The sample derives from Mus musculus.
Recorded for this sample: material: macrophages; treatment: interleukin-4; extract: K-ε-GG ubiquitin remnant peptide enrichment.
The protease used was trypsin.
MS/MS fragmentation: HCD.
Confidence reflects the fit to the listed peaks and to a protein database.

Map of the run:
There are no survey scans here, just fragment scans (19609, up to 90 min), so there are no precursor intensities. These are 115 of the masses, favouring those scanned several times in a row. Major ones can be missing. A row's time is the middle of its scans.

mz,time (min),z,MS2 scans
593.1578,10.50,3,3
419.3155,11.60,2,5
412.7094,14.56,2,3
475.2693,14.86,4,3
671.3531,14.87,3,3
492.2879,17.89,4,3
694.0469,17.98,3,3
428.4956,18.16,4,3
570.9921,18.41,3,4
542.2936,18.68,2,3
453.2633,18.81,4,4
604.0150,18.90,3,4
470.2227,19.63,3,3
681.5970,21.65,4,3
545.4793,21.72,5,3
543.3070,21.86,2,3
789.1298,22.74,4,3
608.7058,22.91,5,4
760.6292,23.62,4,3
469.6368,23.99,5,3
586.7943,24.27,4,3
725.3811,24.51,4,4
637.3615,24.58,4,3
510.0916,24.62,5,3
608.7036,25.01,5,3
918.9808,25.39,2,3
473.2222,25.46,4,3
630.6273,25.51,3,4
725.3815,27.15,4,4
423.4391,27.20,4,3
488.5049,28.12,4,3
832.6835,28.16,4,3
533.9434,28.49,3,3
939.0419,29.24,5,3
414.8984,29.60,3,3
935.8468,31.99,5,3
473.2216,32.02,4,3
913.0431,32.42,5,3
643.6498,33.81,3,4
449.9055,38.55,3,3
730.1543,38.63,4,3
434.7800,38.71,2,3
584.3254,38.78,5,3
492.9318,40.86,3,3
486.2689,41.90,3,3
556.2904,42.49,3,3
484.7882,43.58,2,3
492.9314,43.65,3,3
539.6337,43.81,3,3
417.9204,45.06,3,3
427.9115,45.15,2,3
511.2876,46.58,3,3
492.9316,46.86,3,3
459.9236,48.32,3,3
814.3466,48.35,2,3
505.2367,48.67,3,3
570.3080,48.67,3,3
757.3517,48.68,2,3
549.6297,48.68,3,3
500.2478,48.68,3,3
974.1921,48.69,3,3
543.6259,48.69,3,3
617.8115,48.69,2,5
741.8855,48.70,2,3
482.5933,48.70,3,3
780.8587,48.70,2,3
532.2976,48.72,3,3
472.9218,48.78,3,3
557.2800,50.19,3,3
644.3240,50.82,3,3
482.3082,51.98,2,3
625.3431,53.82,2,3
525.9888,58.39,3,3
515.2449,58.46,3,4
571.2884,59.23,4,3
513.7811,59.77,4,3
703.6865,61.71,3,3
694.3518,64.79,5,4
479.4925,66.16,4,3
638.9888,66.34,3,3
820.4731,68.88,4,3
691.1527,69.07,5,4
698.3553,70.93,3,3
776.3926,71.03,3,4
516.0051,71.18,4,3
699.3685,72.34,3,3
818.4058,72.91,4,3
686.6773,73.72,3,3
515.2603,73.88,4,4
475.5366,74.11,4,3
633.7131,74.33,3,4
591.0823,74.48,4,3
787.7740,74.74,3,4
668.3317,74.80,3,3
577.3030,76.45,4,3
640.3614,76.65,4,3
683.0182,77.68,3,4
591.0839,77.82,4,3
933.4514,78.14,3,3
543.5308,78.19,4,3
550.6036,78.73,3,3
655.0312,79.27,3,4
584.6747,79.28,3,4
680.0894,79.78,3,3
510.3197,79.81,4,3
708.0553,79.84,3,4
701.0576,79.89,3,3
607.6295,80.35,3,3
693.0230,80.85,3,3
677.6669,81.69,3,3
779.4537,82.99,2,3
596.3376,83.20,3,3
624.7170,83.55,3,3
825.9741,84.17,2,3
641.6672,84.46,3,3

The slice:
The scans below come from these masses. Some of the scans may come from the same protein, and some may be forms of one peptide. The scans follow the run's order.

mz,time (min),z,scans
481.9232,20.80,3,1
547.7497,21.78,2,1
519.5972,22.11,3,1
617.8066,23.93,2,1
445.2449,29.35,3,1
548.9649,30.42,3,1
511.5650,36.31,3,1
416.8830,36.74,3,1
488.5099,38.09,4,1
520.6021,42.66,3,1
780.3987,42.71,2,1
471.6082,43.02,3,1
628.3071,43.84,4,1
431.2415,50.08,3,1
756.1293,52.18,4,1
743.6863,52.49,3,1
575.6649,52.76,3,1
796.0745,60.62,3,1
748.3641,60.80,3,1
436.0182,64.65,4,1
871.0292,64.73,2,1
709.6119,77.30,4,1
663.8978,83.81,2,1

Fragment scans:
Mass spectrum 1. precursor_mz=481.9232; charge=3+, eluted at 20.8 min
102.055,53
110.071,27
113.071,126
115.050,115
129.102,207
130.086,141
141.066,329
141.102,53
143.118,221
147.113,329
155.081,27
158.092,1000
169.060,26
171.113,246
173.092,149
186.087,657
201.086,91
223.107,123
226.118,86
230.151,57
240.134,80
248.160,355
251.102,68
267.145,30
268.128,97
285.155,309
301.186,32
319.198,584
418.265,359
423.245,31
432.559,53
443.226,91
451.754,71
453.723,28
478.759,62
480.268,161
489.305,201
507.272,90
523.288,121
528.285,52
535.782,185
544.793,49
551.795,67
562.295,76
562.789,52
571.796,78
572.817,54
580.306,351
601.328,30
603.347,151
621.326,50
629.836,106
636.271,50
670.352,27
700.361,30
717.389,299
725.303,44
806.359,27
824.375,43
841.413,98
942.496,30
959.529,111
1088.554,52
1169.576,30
Annotation: 147.113 [y1], 248.160 [y2], 319.198 [y3], 418.265 [y4], 489.305 [y5], 603.347 [y6], 717.389 [y7], 959.529 [y8], 480.268 [y8++], 544.793 [y9++], 580.306 [y10++], 629.836 [y11++], 186.087 [b2], 285.155 [b3], 841.413 [b7], 129.102 [y1-H2O], 130.086 [y1-NH3], 230.151 [y2-H2O], 301.186 [y3-H2O], 700.361 [y7-NH3], 942.496 [y8-NH3], 535.782 [y9-H2O++], 571.796 [y10-NH3++], 621.326 [y11-NH3++], 169.060 [b2-NH3], 267.145 [b3-H2O], 268.128 [b3-NH3], 158.092 [a2], 143.118 [internal AV-CO], 155.081 [internal AT-H2O], 171.113 [internal AV], 173.092 [internal AT], 201.086 [internal AE], 443.226 [internal AEK(gg)], 102.055 [imm(E)]
Rank 1: NAVAEK(gg)NNAVATK
Match confidence: 99%

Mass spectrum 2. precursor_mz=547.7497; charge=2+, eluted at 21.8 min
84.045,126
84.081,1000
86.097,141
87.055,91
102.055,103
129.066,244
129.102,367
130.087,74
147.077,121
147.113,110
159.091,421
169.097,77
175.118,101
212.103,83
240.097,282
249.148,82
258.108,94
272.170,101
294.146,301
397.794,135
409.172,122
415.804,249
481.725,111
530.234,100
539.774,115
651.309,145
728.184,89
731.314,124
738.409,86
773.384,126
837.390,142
Annotation: 147.113 [y1], 294.146 [y2], 409.172 [y3], 651.309 [y4], 837.390 [y5], 258.108 [b2], 129.102 [y1-H2O], 130.087 [y1-NH3], 240.097 [b2-H2O], 102.055 [a1], 84.045 [imm(E-H2O)], 84.081 [imm(K-NH3)], 159.091 [imm(W)]
Rank 1: EQWK(gg)DM(ox)K
Match confidence: 99%

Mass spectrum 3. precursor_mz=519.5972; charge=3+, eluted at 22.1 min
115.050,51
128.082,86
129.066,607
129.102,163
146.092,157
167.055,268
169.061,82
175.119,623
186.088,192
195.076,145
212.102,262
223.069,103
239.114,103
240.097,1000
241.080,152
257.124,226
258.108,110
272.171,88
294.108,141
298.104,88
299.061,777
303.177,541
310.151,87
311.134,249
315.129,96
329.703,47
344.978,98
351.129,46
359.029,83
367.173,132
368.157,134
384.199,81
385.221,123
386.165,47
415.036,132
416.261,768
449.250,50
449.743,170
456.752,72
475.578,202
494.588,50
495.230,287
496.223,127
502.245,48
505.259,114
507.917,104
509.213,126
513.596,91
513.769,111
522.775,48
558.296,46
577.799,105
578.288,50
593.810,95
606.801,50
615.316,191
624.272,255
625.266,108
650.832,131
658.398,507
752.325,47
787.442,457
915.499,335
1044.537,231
Annotation: 175.119 [y1], 303.177 [y2], 416.261 [y3], 658.398 [y4], 329.703 [y4++], 787.442 [y5], 915.499 [y6], 1044.537 [y7], 522.775 [y7++], 615.316 [y9++], 650.832 [y10++], 257.124 [b2], 385.221 [y5-H2O++], 449.250 [y6-H2O++], 449.743 [y6-NH3++], 513.769 [y7-H2O++], 577.799 [y8-H2O++], 578.288 [y8-NH3++], 606.801 [y9-NH3++], 239.114 [b2-H2O], 240.097 [b2-NH3], 310.151 [b3-H2O], 311.134 [b3-NH3], 367.173 [b4-H2O], 368.157 [b4-NH3], 495.230 [b5-H2O], 624.272 [b6-H2O], 752.325 [b7-H2O], 513.596 [prec-H2O+++], 129.066 [internal AG], 186.088 [internal GQ], 258.108 [internal QE], 315.129 [internal GQE], 386.165 [internal QEQ]
Rank 1: QQAGQEQEK(gg)LQR
Match confidence: 99%

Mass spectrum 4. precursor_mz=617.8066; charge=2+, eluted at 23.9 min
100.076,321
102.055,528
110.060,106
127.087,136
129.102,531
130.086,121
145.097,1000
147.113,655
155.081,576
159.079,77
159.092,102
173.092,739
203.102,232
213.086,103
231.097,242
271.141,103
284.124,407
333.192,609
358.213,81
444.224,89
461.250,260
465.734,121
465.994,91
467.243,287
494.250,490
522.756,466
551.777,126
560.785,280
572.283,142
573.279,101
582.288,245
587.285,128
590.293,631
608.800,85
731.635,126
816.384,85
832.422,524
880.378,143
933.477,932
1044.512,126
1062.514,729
Annotation: 147.113 [y1], 333.192 [y2], 461.250 [y3], 590.293 [y4], 933.477 [y6], 467.243 [y6++], 1062.514 [y7], 582.288 [y8++], 173.092 [b2], 129.102 [y1-H2O], 130.086 [y1-NH3], 444.224 [y3-NH3], 572.283 [y4-H2O], 1044.512 [y7-H2O], 522.756 [y7-H2O++], 573.279 [y8-H2O++], 155.081 [b2-H2O], 284.124 [b3-H2O], 145.097 [a2], 608.800 [prec-H2O++], 203.102 [internal TE-CO], 213.086 [internal TE-H2O], 231.097 [internal TE], 102.055 [imm(E)], 159.092 [imm(W)]
Rank 1: ATETK(gg)EQWK
Match confidence: 99%

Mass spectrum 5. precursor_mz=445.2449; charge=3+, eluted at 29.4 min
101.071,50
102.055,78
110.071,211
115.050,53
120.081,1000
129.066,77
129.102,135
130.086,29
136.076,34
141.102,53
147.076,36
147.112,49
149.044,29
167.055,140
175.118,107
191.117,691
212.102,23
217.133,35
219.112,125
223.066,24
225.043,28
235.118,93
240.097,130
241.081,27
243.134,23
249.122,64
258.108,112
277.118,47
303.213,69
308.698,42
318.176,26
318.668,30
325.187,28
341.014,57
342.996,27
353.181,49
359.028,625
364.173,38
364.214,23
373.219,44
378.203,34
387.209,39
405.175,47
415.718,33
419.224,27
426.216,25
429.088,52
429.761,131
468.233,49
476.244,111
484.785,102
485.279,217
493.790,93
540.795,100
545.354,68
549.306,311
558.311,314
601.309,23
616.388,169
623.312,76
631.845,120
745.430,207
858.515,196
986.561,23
Annotation: 175.118 [y1], 303.213 [y2], 545.354 [y3], 616.388 [y4], 308.698 [y4++], 745.430 [y5], 373.219 [y5++], 858.515 [y6], 429.761 [y6++], 493.790 [y7++], 558.311 [y8++], 631.845 [y9++], 219.112 [b2], 364.214 [y5-H2O++], 484.785 [y7-H2O++], 485.279 [y7-NH3++], 549.306 [y8-H2O++], 191.117 [a2], 240.097 [internal EQ-H2O], 243.134 [internal LE], 249.122 [internal FE-CO], 258.108 [internal EQ], 277.118 [internal FE], 405.175 [internal FEQ], 101.071 [imm(Q)], 102.055 [imm(E)], 120.081 [imm(F)]
Rank 1: AFEQLEAK(gg)KR
Match confidence: 95%

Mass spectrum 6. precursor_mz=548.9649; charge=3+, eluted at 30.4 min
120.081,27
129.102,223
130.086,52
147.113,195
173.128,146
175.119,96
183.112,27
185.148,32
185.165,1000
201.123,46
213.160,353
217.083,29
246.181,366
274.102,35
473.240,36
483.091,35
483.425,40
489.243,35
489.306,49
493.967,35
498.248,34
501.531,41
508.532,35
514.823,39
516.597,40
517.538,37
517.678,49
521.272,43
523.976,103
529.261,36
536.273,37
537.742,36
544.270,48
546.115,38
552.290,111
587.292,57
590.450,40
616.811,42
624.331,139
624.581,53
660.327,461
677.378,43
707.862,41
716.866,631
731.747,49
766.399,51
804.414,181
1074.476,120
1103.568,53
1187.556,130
Annotation: 147.113 [y1], 246.181 [y2], 489.306 [y4], 804.414 [y7], 1103.568 [y9], 552.290 [y9++], 616.811 [y10++], 660.327 [y11++], 716.866 [y12++], 766.399 [y13++], 213.160 [b2], 521.272 [b9++], 129.102 [y1-H2O], 130.086 [y1-NH3], 587.292 [y5-NH3], 707.862 [y12-H2O++], 185.165 [a2], 173.128 [internal IS-CO], 183.112 [internal IS-H2O], 201.123 [internal IS], 217.083 [internal SE], 274.102 [internal SEG]
Rank 1: LVISEGK(gg)AEDKDVK
Match confidence: 99%

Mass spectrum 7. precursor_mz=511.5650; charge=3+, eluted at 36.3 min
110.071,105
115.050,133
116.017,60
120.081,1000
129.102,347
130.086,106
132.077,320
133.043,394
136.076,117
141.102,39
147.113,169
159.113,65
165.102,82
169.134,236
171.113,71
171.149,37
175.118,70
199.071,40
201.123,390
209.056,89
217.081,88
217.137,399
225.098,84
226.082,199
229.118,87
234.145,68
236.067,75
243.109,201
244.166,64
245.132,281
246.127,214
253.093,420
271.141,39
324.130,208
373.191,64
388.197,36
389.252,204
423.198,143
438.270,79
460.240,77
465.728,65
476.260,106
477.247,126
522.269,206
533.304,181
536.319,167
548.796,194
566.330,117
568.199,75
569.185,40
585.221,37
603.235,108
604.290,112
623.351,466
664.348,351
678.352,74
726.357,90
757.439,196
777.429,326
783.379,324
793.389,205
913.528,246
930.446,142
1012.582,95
Annotation: 147.113 [y1], 389.252 [y2], 536.319 [y3], 623.351 [y4], 783.379 [y5], 930.446 [y6], 465.728 [y6++], 243.109 [b2], 603.235 [b6], 129.102 [y1-H2O], 130.086 [y1-NH3], 225.098 [b2-H2O], 226.082 [b2-NH3], 585.221 [b6-H2O], 477.247 [internal SFK(gg)], 120.081 [imm(F)], 133.043 [imm(C(cam))]
Rank 1: NQGSSEFC(cam)SFK(gg)K
Match confidence: 99%
Likely co-fragmented peptide: DHAVVVGVYRPPPK (3+), giving 244.166 [y2], 253.093 [b2], 324.130 [b3], 423.198 [b4], 438.270 [y4], 522.269 [b5], 678.352 [b7], 757.439 [y6], 777.429 [b8], 913.528 [y8]

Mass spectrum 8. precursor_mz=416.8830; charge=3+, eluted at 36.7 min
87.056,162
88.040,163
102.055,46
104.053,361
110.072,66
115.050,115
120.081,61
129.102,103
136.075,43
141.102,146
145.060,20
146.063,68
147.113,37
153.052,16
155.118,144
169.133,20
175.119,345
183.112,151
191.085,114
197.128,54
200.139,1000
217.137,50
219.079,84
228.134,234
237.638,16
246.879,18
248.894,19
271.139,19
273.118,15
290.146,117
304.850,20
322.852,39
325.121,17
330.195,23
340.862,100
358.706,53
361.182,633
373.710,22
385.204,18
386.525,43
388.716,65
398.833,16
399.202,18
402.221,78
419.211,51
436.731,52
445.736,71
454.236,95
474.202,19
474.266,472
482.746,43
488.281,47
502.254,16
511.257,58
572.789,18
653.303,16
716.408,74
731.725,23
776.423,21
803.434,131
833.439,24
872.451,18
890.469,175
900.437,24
Annotation: 175.119 [y1], 290.146 [y2], 361.182 [y3], 474.266 [y4], 237.638 [y4++], 716.408 [y5], 358.706 [y5++], 803.434 [y6], 402.221 [y6++], 890.469 [y7], 445.736 [y7++], 511.257 [y8++], 228.134 [b2], 273.118 [y2-NH3], 872.451 [y7-H2O], 436.731 [y7-H2O++], 502.254 [y8-H2O++], 87.056 [a1], 200.139 [a2], 191.085 [internal MS-CO], 219.079 [internal MS], 88.040 [imm(D)], 104.053 [imm(M)]
Rank 1: NIMSSK(gg)IADR
Match confidence: 99%

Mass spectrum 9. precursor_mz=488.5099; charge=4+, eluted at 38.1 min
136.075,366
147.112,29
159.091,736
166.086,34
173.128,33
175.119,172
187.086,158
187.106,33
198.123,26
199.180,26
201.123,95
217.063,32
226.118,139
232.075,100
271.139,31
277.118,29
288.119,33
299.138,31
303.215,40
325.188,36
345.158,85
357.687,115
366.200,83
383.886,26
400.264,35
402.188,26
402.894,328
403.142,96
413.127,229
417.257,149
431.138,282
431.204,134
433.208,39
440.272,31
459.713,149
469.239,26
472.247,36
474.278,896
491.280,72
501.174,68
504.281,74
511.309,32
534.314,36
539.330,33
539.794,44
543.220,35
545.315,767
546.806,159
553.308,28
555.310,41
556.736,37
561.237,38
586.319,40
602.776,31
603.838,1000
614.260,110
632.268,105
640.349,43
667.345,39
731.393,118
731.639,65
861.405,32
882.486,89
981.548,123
Annotation: 147.112 [y1], 303.215 [y2], 440.272 [y3], 511.309 [y4], 640.349 [y5], 882.486 [y6], 981.548 [y7], 491.280 [y7++], 555.310 [y8++], 603.838 [y9++], 402.894 [y9+++], 232.075 [b2], 345.158 [b3], 561.237 [b5], 632.268 [b6], 543.220 [b5-H2O], 614.260 [b6-H2O], 288.119 [internal SEA], 325.188 [internal PQV]
Rank 1: C(cam)ALSEALPQVK(gg)EAHRK
Match confidence: 99%

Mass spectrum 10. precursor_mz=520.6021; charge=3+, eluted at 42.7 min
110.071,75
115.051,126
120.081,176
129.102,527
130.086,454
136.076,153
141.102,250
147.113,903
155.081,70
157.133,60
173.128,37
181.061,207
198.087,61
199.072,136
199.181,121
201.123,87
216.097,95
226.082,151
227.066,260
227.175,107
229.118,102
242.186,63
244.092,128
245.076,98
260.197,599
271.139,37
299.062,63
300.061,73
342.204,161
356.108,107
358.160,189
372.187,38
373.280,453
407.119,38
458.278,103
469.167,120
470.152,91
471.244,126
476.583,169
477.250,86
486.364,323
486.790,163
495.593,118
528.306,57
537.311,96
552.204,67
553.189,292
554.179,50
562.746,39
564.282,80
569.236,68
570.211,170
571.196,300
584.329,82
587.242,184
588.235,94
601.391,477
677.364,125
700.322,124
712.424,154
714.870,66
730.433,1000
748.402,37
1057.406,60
Annotation: 147.113 [y1], 260.197 [y2], 373.280 [y3], 486.364 [y4], 601.391 [y5], 730.433 [y6], 486.790 [y7++], 537.311 [y8++], 244.092 [b2], 129.102 [y1-H2O], 130.086 [y1-NH3], 242.186 [y2-H2O], 712.424 [y6-H2O], 528.306 [y8-H2O++], 226.082 [b2-H2O], 227.066 [b2-NH3], 356.108 [b3-NH3], 469.167 [b4-H2O], 470.152 [b4-NH3], 570.211 [b5-H2O], 571.196 [b5-NH3], 1057.406 [b8-NH3], 216.097 [a2], 199.181 [internal IL-CO], 201.123 [internal DI-CO], 227.175 [internal IL], 229.118 [internal DI], 245.076 [internal DE], 342.204 [internal DIL], 358.160 [internal EDI], 372.187 [internal K(gg)E], 471.244 [internal EDIL]
Rank 1: QDENTK(gg)EDILLK
Match confidence: 99%

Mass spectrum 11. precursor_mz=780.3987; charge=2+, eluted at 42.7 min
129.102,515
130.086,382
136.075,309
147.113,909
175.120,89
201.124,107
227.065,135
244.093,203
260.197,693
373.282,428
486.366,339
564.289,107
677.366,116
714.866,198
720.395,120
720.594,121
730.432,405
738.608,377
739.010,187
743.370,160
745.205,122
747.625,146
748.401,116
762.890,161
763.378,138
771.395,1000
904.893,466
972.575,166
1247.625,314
Same neutral mass as scan 10, at another charge and at about the same time. Shared peaks include that scan's b2, y1, y2, y3, y4 and y6.
Annotation: 147.113 [y1], 260.197 [y2], 373.282 [y3], 486.366 [y4], 730.432 [y6], 972.575 [y7], 244.093 [b2], 129.102 [y1-H2O], 130.086 [y1-NH3], 227.065 [b2-NH3], 771.395 [prec-H2O++]
Rank 1: QDENTK(gg)EDILLK
Match confidence: 99%

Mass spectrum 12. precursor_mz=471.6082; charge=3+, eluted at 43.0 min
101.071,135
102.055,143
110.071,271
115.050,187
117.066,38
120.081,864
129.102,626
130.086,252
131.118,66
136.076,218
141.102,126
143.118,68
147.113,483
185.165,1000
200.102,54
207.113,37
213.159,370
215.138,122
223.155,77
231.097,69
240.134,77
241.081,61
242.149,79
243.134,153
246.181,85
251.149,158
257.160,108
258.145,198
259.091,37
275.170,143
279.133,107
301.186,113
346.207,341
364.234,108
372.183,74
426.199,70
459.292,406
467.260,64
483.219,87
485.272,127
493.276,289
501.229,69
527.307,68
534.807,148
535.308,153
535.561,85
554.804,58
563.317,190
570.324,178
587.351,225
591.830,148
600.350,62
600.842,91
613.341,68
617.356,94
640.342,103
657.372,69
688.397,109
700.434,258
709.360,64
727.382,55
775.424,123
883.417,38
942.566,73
Annotation: 147.113 [y1], 275.170 [y2], 346.207 [y3], 459.292 [y4], 587.351 [y5], 700.434 [y6], 942.566 [y7], 657.372 [y10++], 213.159 [b2], 129.102 [y1-H2O], 130.086 [y1-NH3], 257.160 [y2-H2O], 258.145 [y2-NH3], 570.324 [y5-NH3], 527.307 [y8-H2O++], 591.830 [y9-H2O++], 185.165 [a2], 200.102 [internal AQ], 215.138 [internal LE-CO], 231.097 [internal EE-CO], 241.081 [internal EE-H2O], 242.149 [internal LQ], 243.134 [internal LE], 259.091 [internal EE], 467.260 [internal EK(gg)L-H2O], 483.219 [internal EEK(gg)-H2O], 485.272 [internal EK(gg)L], 501.229 [internal EEK(gg)], 101.071 [imm(Q)], 102.055 [imm(E)]
Rank 1: VLEEK(gg)LQLAQK
Match confidence: 99%

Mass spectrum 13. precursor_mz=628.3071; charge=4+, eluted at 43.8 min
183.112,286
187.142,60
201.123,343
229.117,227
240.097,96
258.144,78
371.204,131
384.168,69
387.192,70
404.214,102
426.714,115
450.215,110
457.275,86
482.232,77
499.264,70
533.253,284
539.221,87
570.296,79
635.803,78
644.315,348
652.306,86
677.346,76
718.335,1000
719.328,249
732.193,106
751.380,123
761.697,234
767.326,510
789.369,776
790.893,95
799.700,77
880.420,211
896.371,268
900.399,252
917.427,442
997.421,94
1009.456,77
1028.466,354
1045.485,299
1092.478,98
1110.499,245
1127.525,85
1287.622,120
Annotation: 404.214 [y3], 533.253 [y4], 718.335 [y6], 789.369 [y7], 917.427 [y8], 1045.485 [y9], 1287.622 [y10], 644.315 [y10++], 751.380 [y12++], 229.117 [b2], 767.326 [b7], 384.168 [b7++], 880.420 [b8], 1009.456 [b9], 1110.499 [b10], 900.399 [y8-NH3], 450.215 [y8-H2O++], 1028.466 [y9-NH3], 635.803 [y10-NH3++], 201.123 [a2], 258.144 [a3], 371.204 [internal K(gg)Q], 457.275 [internal TLK(gg)], 499.264 [internal K(gg)QQ], 570.296 [internal K(gg)QQA]
Rank 1: LDGSHQELETLK(gg)QQAGQEQEK
Match confidence: 99%

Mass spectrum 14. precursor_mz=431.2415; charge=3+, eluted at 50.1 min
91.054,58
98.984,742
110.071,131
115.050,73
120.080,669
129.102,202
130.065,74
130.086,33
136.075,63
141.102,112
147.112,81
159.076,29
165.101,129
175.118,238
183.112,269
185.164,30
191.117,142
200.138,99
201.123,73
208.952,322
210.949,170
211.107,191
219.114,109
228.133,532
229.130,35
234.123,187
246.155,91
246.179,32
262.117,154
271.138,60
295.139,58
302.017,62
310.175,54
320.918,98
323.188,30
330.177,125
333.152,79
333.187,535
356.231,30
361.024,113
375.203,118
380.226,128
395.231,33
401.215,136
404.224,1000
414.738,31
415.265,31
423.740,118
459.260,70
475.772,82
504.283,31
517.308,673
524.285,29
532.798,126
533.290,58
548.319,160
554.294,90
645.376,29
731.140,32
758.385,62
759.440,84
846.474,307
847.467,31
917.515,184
Annotation: 175.118 [y1], 246.155 [y2], 333.187 [y3], 404.224 [y4], 517.308 [y5], 759.440 [y6], 380.226 [y6++], 846.474 [y7], 423.740 [y7++], 917.515 [y8], 459.260 [y8++], 532.798 [y9++], 228.133 [b2], 375.203 [b3], 229.130 [y2-NH3], 414.738 [y7-H2O++], 524.285 [y9-NH3++], 211.107 [b2-NH3], 758.385 [b6-NH3], 200.138 [a2], 159.076 [internal AS], 191.117 [internal FA-CO], 219.114 [internal FA], 234.123 [internal NF-CO], 262.117 [internal NF], 330.177 [internal SK(gg)], 333.152 [internal NFA], 356.231 [internal K(gg)L], 401.215 [internal ASK(gg)], 120.080 [imm(F)]
Rank 1: LNFASK(gg)LASAR
Match confidence: 99%

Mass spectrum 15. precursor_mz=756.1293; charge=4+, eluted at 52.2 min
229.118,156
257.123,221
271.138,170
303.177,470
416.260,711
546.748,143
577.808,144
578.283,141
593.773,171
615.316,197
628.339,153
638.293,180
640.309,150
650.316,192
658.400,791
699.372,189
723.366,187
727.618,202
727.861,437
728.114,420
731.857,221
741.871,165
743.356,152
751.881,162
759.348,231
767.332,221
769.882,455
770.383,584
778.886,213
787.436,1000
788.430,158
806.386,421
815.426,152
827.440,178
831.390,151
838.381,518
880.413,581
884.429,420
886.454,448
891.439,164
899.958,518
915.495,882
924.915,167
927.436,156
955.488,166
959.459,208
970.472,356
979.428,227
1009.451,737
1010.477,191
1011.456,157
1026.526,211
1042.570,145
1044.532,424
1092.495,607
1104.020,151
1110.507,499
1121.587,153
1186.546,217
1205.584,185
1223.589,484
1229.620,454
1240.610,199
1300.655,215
Compared with scan 13, the neutral mass is about 511.29 Da heavier. The peaks in common include scan 13's b2, b7, b8, b9 and b10. Shifted by that mass, divided by the ion's charge: that scan's y3 to 915.495 (y6 here), y4 to 1044.532 (y7 here), y6 to 1229.620 (y9 here), y7 to 1300.655 (y10 here), y10++ to 899.958 (y13++ here).
Annotation: 303.177 [y2], 416.260 [y3], 658.400 [y4], 787.436 [y5], 915.495 [y6], 1044.532 [y7], 1229.620 [y9], 615.316 [y9++], 1300.655 [y10], 778.886 [y12++], 899.958 [y13++], 727.861 [y23++++], 229.118 [b2], 638.293 [b6], 767.332 [b7], 880.413 [b8], 1009.451 [b9], 1110.507 [b10], 1223.589 [b11], 1026.526 [y7-H2O], 577.808 [y8-H2O++], 578.283 [y8-NH3++], 769.882 [y12-H2O++], 770.383 [y12-NH3++], 891.439 [y13-NH3++], 1092.495 [b10-H2O], 546.748 [b10-H2O++], 1205.584 [b11-H2O], 751.881 [prec-NH3++++], 257.123 [internal QQ], 728.114 [y23++++ iso1]
Rank 1: LDGSHQELETLK(gg)QQAGQEQEK(gg)LQR
Match confidence: 90%

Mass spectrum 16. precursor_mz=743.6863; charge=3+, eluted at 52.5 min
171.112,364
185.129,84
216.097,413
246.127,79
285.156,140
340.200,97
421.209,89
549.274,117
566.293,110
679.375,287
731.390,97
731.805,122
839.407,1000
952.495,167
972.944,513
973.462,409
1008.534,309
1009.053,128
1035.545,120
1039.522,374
Annotation: 566.293 [y4], 679.375 [y5], 839.407 [y6], 952.495 [y7], 1039.522 [y8], 972.944 [y14++], 171.112 [b2], 285.156 [b3], 421.209 [y3-NH3], 340.200 [internal PK(gg)]
Rank 1: GLNPK(gg)QDYC(cam)SIC(cam)LQQYK
Match confidence: 90%

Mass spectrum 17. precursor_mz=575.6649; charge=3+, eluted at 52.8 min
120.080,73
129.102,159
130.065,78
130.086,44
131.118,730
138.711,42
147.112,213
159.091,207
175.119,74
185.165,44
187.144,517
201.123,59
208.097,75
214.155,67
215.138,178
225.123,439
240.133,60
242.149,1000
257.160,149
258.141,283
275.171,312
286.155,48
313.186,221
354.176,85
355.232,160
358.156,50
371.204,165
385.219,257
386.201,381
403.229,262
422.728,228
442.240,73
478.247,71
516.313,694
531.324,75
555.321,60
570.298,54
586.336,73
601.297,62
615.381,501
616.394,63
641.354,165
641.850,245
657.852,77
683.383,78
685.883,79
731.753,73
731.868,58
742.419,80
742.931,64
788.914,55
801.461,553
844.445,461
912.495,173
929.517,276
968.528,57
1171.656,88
Annotation: 147.112 [y1], 275.171 [y2], 403.229 [y3], 516.313 [y4], 615.381 [y5], 801.461 [y6], 929.517 [y7], 1171.656 [y8], 586.336 [y8++], 685.883 [y10++], 742.419 [y11++], 242.149 [b2], 355.232 [b3], 129.102 [y1-H2O], 130.086 [y1-NH3], 257.160 [y2-H2O], 258.141 [y2-NH3], 385.219 [y3-H2O], 386.201 [y3-NH3], 912.495 [y7-NH3], 641.850 [y9-NH3++], 225.123 [b2-NH3], 214.155 [a2], 286.155 [internal WV], 313.186 [internal QLA], 371.204 [internal QK(gg)], 442.240 [internal AQK(gg)], 555.321 [internal LAQK(gg)], 570.298 [internal AQK(gg)Q], 159.091 [imm(W)]
Rank 1: LQLAQK(gg)QWVLQQK
Match confidence: 99%

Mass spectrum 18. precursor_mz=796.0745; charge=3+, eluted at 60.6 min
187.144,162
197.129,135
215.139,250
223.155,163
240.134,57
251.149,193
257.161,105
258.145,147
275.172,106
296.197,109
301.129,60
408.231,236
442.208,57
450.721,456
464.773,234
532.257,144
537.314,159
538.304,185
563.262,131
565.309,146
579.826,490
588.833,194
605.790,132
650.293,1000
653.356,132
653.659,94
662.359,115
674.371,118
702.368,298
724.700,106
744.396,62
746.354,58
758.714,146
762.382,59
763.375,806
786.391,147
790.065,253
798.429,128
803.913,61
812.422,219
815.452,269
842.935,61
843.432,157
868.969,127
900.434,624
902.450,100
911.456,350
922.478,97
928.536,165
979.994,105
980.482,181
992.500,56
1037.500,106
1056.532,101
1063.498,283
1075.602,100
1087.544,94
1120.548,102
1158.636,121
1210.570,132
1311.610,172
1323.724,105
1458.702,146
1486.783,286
Annotation: 275.172 [y2], 563.262 [y4], 650.293 [y5], 763.375 [y6], 900.434 [y7], 450.721 [y7++], 1063.498 [y8], 532.257 [y8++], 1210.570 [y9], 605.790 [y9++], 1311.610 [y10], 1458.702 [y11], 786.391 [y12++], 842.935 [y13++], 911.456 [y14++], 979.994 [y15++], 724.700 [y17+++], 215.139 [b2], 565.309 [b5], 702.368 [b6], 815.452 [b7], 408.231 [b7++], 928.536 [b8], 464.773 [b8++], 1075.602 [b9], 538.304 [b9++], 588.833 [b10++], 1323.724 [b11], 662.359 [b11++], 1486.783 [b12], 812.422 [b13++], 868.969 [b14++], 992.500 [b16++], 1056.532 [b17++], 1120.548 [b18++], 257.161 [y2-H2O], 258.145 [y2-NH3], 746.354 [y6-NH3], 442.208 [y7-NH3++], 902.450 [y14-H2O++], 197.129 [b2-H2O], 296.197 [b3-H2O], 798.429 [b7-NH3], 1158.636 [b10-H2O], 579.826 [b10-H2O++], 653.356 [b11-H2O++], 803.913 [b13-NH3++], 187.144 [a2], 537.314 [a5], 674.371 [a6], 790.065 [prec-H2O+++], 223.155 [internal HL-CO], 251.149 [internal HL], 301.129 [internal YH]
Rank 1: LTVNHHLLFTFYHISC(cam)QQK
Match confidence: 99%

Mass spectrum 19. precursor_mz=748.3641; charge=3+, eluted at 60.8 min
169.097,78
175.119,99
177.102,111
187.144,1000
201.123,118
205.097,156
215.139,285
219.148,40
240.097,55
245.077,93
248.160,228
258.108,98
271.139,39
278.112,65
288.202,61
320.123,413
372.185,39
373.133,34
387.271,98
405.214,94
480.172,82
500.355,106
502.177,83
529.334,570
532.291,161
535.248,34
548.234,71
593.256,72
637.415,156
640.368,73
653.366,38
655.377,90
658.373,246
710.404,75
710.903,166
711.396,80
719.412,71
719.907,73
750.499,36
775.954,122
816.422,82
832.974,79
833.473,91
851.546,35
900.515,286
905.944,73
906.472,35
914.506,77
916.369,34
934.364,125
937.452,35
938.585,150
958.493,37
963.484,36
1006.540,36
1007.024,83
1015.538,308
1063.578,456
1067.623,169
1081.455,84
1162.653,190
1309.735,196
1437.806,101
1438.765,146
Annotation: 248.160 [y2], 529.334 [y5], 658.373 [y6], 900.515 [y7], 1063.578 [y8], 532.291 [y8++], 1162.653 [y9], 1438.765 [y11], 905.944 [y14++], 205.097 [b2], 320.123 [b3], 548.234 [b5], 1081.455 [b9], 640.368 [y6-H2O], 916.369 [b8-H2O], 177.102 [a2], 169.097 [internal PA], 187.144 [internal IT-CO], 215.139 [internal IT], 240.097 [internal EQ-H2O], 245.077 [internal DE], 258.108 [internal EQ], 372.185 [internal K(gg)E], 373.133 [internal DEQ], 502.177 [internal DEQE], 535.248 [internal YK(gg)E]
Rank 1: FGDLDEQEFVYK(gg)EPAITK
Match confidence: 99%

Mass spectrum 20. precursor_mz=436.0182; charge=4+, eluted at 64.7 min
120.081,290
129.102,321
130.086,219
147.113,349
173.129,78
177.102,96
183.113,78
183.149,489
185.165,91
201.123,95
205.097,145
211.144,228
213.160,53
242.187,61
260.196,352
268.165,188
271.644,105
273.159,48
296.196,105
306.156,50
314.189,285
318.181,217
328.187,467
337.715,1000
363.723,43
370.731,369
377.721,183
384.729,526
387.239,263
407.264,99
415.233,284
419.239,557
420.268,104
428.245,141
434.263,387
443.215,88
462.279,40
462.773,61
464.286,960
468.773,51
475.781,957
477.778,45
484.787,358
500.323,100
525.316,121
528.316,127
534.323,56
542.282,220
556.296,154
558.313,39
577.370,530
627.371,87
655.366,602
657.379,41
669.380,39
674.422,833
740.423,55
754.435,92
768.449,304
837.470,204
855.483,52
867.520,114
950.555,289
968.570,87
Annotation: 147.113 [y1], 260.196 [y2], 407.264 [y3], 464.286 [y4], 577.370 [y5], 674.422 [y6], 337.715 [y6++], 211.144 [b2], 419.239 [b4], 556.296 [b5], 655.366 [b6], 328.187 [b6++], 768.449 [b7], 384.729 [b7++], 867.520 [b8], 434.263 [b8++], 968.570 [b9], 484.787 [b9++], 534.323 [b10++], 129.102 [y1-H2O], 130.086 [y1-NH3], 242.187 [y2-H2O], 950.555 [b9-H2O], 475.781 [b9-H2O++], 525.316 [b10-H2O++], 183.149 [a2], 627.371 [a6], 173.129 [internal VT-CO], 177.102 [internal GF-CO], 183.113 [internal VT-H2O], 185.165 [internal VI-CO], 201.123 [internal VT], 205.097 [internal GF], 213.160 [internal VI], 268.165 [internal PLG], 306.156 [internal PAH], 318.181 [internal LGF], 415.233 [internal PLGF], 443.215 [internal PAHH], 528.316 [internal PLGFL], 542.282 [internal PAHHV], 120.081 [imm(F)]
Rank 1: LPAHHVIVTVPLGFLK
Match confidence: 99%

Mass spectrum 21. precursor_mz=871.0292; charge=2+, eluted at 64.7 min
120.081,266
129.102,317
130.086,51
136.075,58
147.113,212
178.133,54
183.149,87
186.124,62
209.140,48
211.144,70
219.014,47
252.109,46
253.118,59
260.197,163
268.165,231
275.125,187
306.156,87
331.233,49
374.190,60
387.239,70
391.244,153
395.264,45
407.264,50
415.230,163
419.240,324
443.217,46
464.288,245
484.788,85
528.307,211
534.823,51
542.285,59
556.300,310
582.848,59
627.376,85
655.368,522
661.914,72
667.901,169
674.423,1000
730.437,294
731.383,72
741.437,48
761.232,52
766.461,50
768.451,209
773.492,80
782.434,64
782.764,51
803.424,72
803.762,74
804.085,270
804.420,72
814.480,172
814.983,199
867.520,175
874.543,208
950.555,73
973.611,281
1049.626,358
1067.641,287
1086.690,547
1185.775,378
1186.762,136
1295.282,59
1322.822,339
Same neutral mass as scan 20, at another charge and at about the same time. Recurring here: scan 20's b7, b8, b9++, y1, y2, y3, y4 and y6.
Annotation: 147.113 [y1], 260.197 [y2], 407.264 [y3], 464.288 [y4], 674.423 [y6], 773.492 [y7], 874.543 [y8], 973.611 [y9], 1086.690 [y10], 1185.775 [y11], 1322.822 [y12], 661.914 [y12++], 730.437 [y13++], 814.480 [y15++], 211.144 [b2], 419.240 [b4], 556.300 [b5], 655.368 [b6], 768.451 [b7], 867.520 [b8], 484.788 [b9++], 1067.641 [b10], 582.848 [b11++], 667.901 [b13++], 741.437 [b14++], 129.102 [y1-H2O], 130.086 [y1-NH3], 950.555 [b9-H2O], 1049.626 [b10-H2O], 183.149 [a2], 391.244 [a4], 528.307 [a5], 627.376 [a6], 268.165 [internal PLG], 275.125 [internal HH], 306.156 [internal PAH], 443.217 [internal PAHH], 542.285 [internal PAHHV], 120.081 [imm(F)], 814.983 [y15++ iso1]
Rank 1: LPAHHVIVTVPLGFLK
Match confidence: 99%

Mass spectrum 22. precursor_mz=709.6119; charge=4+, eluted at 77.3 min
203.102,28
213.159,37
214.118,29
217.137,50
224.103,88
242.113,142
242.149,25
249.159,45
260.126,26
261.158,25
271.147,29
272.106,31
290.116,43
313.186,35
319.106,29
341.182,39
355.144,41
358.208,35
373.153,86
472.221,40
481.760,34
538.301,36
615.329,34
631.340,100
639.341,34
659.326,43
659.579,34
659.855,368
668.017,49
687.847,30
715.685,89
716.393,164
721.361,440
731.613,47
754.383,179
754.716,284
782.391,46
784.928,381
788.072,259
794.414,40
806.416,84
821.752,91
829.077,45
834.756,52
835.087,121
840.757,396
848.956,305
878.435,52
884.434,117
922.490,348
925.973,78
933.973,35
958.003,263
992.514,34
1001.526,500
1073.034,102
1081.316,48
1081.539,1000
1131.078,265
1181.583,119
Annotation: 806.416 [y8], 481.760 [y9++], 538.301 [y10++], 631.340 [y11++], 659.855 [y12++], 716.393 [y13++], 784.928 [y14++], 848.956 [y15++], 922.490 [y16++], 615.329 [y16+++], 958.003 [y17++], 1001.526 [y18++], 668.017 [y18+++], 1081.539 [y19++], 721.361 [y19+++], 1131.078 [y20++], 754.383 [y20+++], 1181.583 [y21++], 788.072 [y21+++], 821.752 [y22+++], 840.757 [y23+++], 884.434 [y24+++], 992.514 [y18-H2O++], 1073.034 [y19-NH3++], 203.102 [internal TT], 242.113 [internal GTT-H2O], 260.126 [internal GTT], 272.106 [internal MGT-H2O], 290.116 [internal MGT], 319.106 [internal C(cam)SA], 754.716 [y20+++ iso1]
Rank 1: ALMGTTVC(cam)SAFQHLGWIRPGLGYGSR
Match confidence: 99%

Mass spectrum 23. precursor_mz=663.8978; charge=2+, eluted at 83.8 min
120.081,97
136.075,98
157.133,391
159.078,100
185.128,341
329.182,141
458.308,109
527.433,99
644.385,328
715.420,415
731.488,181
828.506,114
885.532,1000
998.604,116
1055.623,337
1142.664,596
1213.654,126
Annotation: 458.308 [y4], 644.385 [y5], 715.420 [y6], 828.506 [y7], 885.532 [y8], 998.604 [y9], 1055.623 [y10], 1142.664 [y11], 185.128 [b2], 329.182 [b4], 157.133 [a2], 159.078 [internal AS]
Rank 1: IASGLGLAWIIGR
Match confidence: 99%

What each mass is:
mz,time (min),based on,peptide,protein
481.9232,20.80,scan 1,NAVAEK(gg)NNAVATK,Zwint
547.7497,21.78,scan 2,EQWK(gg)DM(ox)K,Zwint
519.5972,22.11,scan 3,QQAGQEQEK(gg)LQR,Zwint
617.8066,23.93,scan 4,ATETK(gg)EQWK,Zwint
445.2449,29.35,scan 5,AFEQLEAK(gg)KR,Zwint
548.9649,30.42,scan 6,LVISEGK(gg)AEDKDVK,Zwint
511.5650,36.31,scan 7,NQGSSEFC(cam)SFK(gg)K,Dock8
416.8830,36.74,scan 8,NIMSSK(gg)IADR,Dock8
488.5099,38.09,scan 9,C(cam)ALSEALPQVK(gg)EAHRK,Zwint
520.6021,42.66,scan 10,QDENTK(gg)EDILLK,Vps8
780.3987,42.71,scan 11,QDENTK(gg)EDILLK,Vps8
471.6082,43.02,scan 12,VLEEK(gg)LQLAQK,Zwint
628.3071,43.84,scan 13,LDGSHQELETLK(gg)QQAGQEQEK,Zwint
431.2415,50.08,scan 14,LNFASK(gg)LASAR,Dock8
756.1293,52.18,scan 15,LDGSHQELETLK(gg)QQAGQEQEK(gg)LQR,Zwint
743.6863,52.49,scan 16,GLNPK(gg)QDYC(cam)SIC(cam)LQQYK,Vps8
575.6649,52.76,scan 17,LQLAQK(gg)QWVLQQK,Zwint
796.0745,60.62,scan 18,LTVNHHLLFTFYHISC(cam)QQK,Dock8
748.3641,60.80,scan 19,FGDLDEQEFVYK(gg)EPAITK,Dock8 (or a close relative)
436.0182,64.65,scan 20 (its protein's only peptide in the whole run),LPAHHVIVTVPLGFLK,Paox (rests on one peptide)
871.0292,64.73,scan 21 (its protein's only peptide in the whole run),LPAHHVIVTVPLGFLK,Paox (rests on one peptide)
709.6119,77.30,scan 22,ALMGTTVC(cam)SAFQHLGWIRPGLGYGSR,Mgst3
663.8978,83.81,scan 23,IASGLGLAWIIGR,Mgst3

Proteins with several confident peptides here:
- Scans 1, 2, 3, 4, 5, 6, 9, 12, 13, 15 and 17: 11 peptides of Outer kinetochore KNL1 complex subunit ZWINT (Zwint, Q9CQU5). These scans cover residues 7-19, 95-106, 118-133, 140-167, 190-213 and 228-241 of its 252 residues.
- Scans 7, 8, 14, 18 and 19: 5 peptides of Dedicator of cytokinesis protein 8 (Dock8, Q8C147). These scans cover residues 136-147, 571-581, 640-658, 922-931 and 1805-1822 of its 2100 residues. 1 of the peptides could also come from a close relative.
- Scans 10, 11 and 16: 2 peptides of Vacuolar protein sorting-associated protein 8 homolog (Vps8, Q0P5W1). These scans cover residues 1101-1112 and 1249-1265 of its 1427 residues.
- Scans 22 and 23: 2 peptides of Glutathione S-transferase 3, mitochondrial (Mgst3, Q9CPU4). These scans cover residues 85-97 and 124-149 of its 153 residues.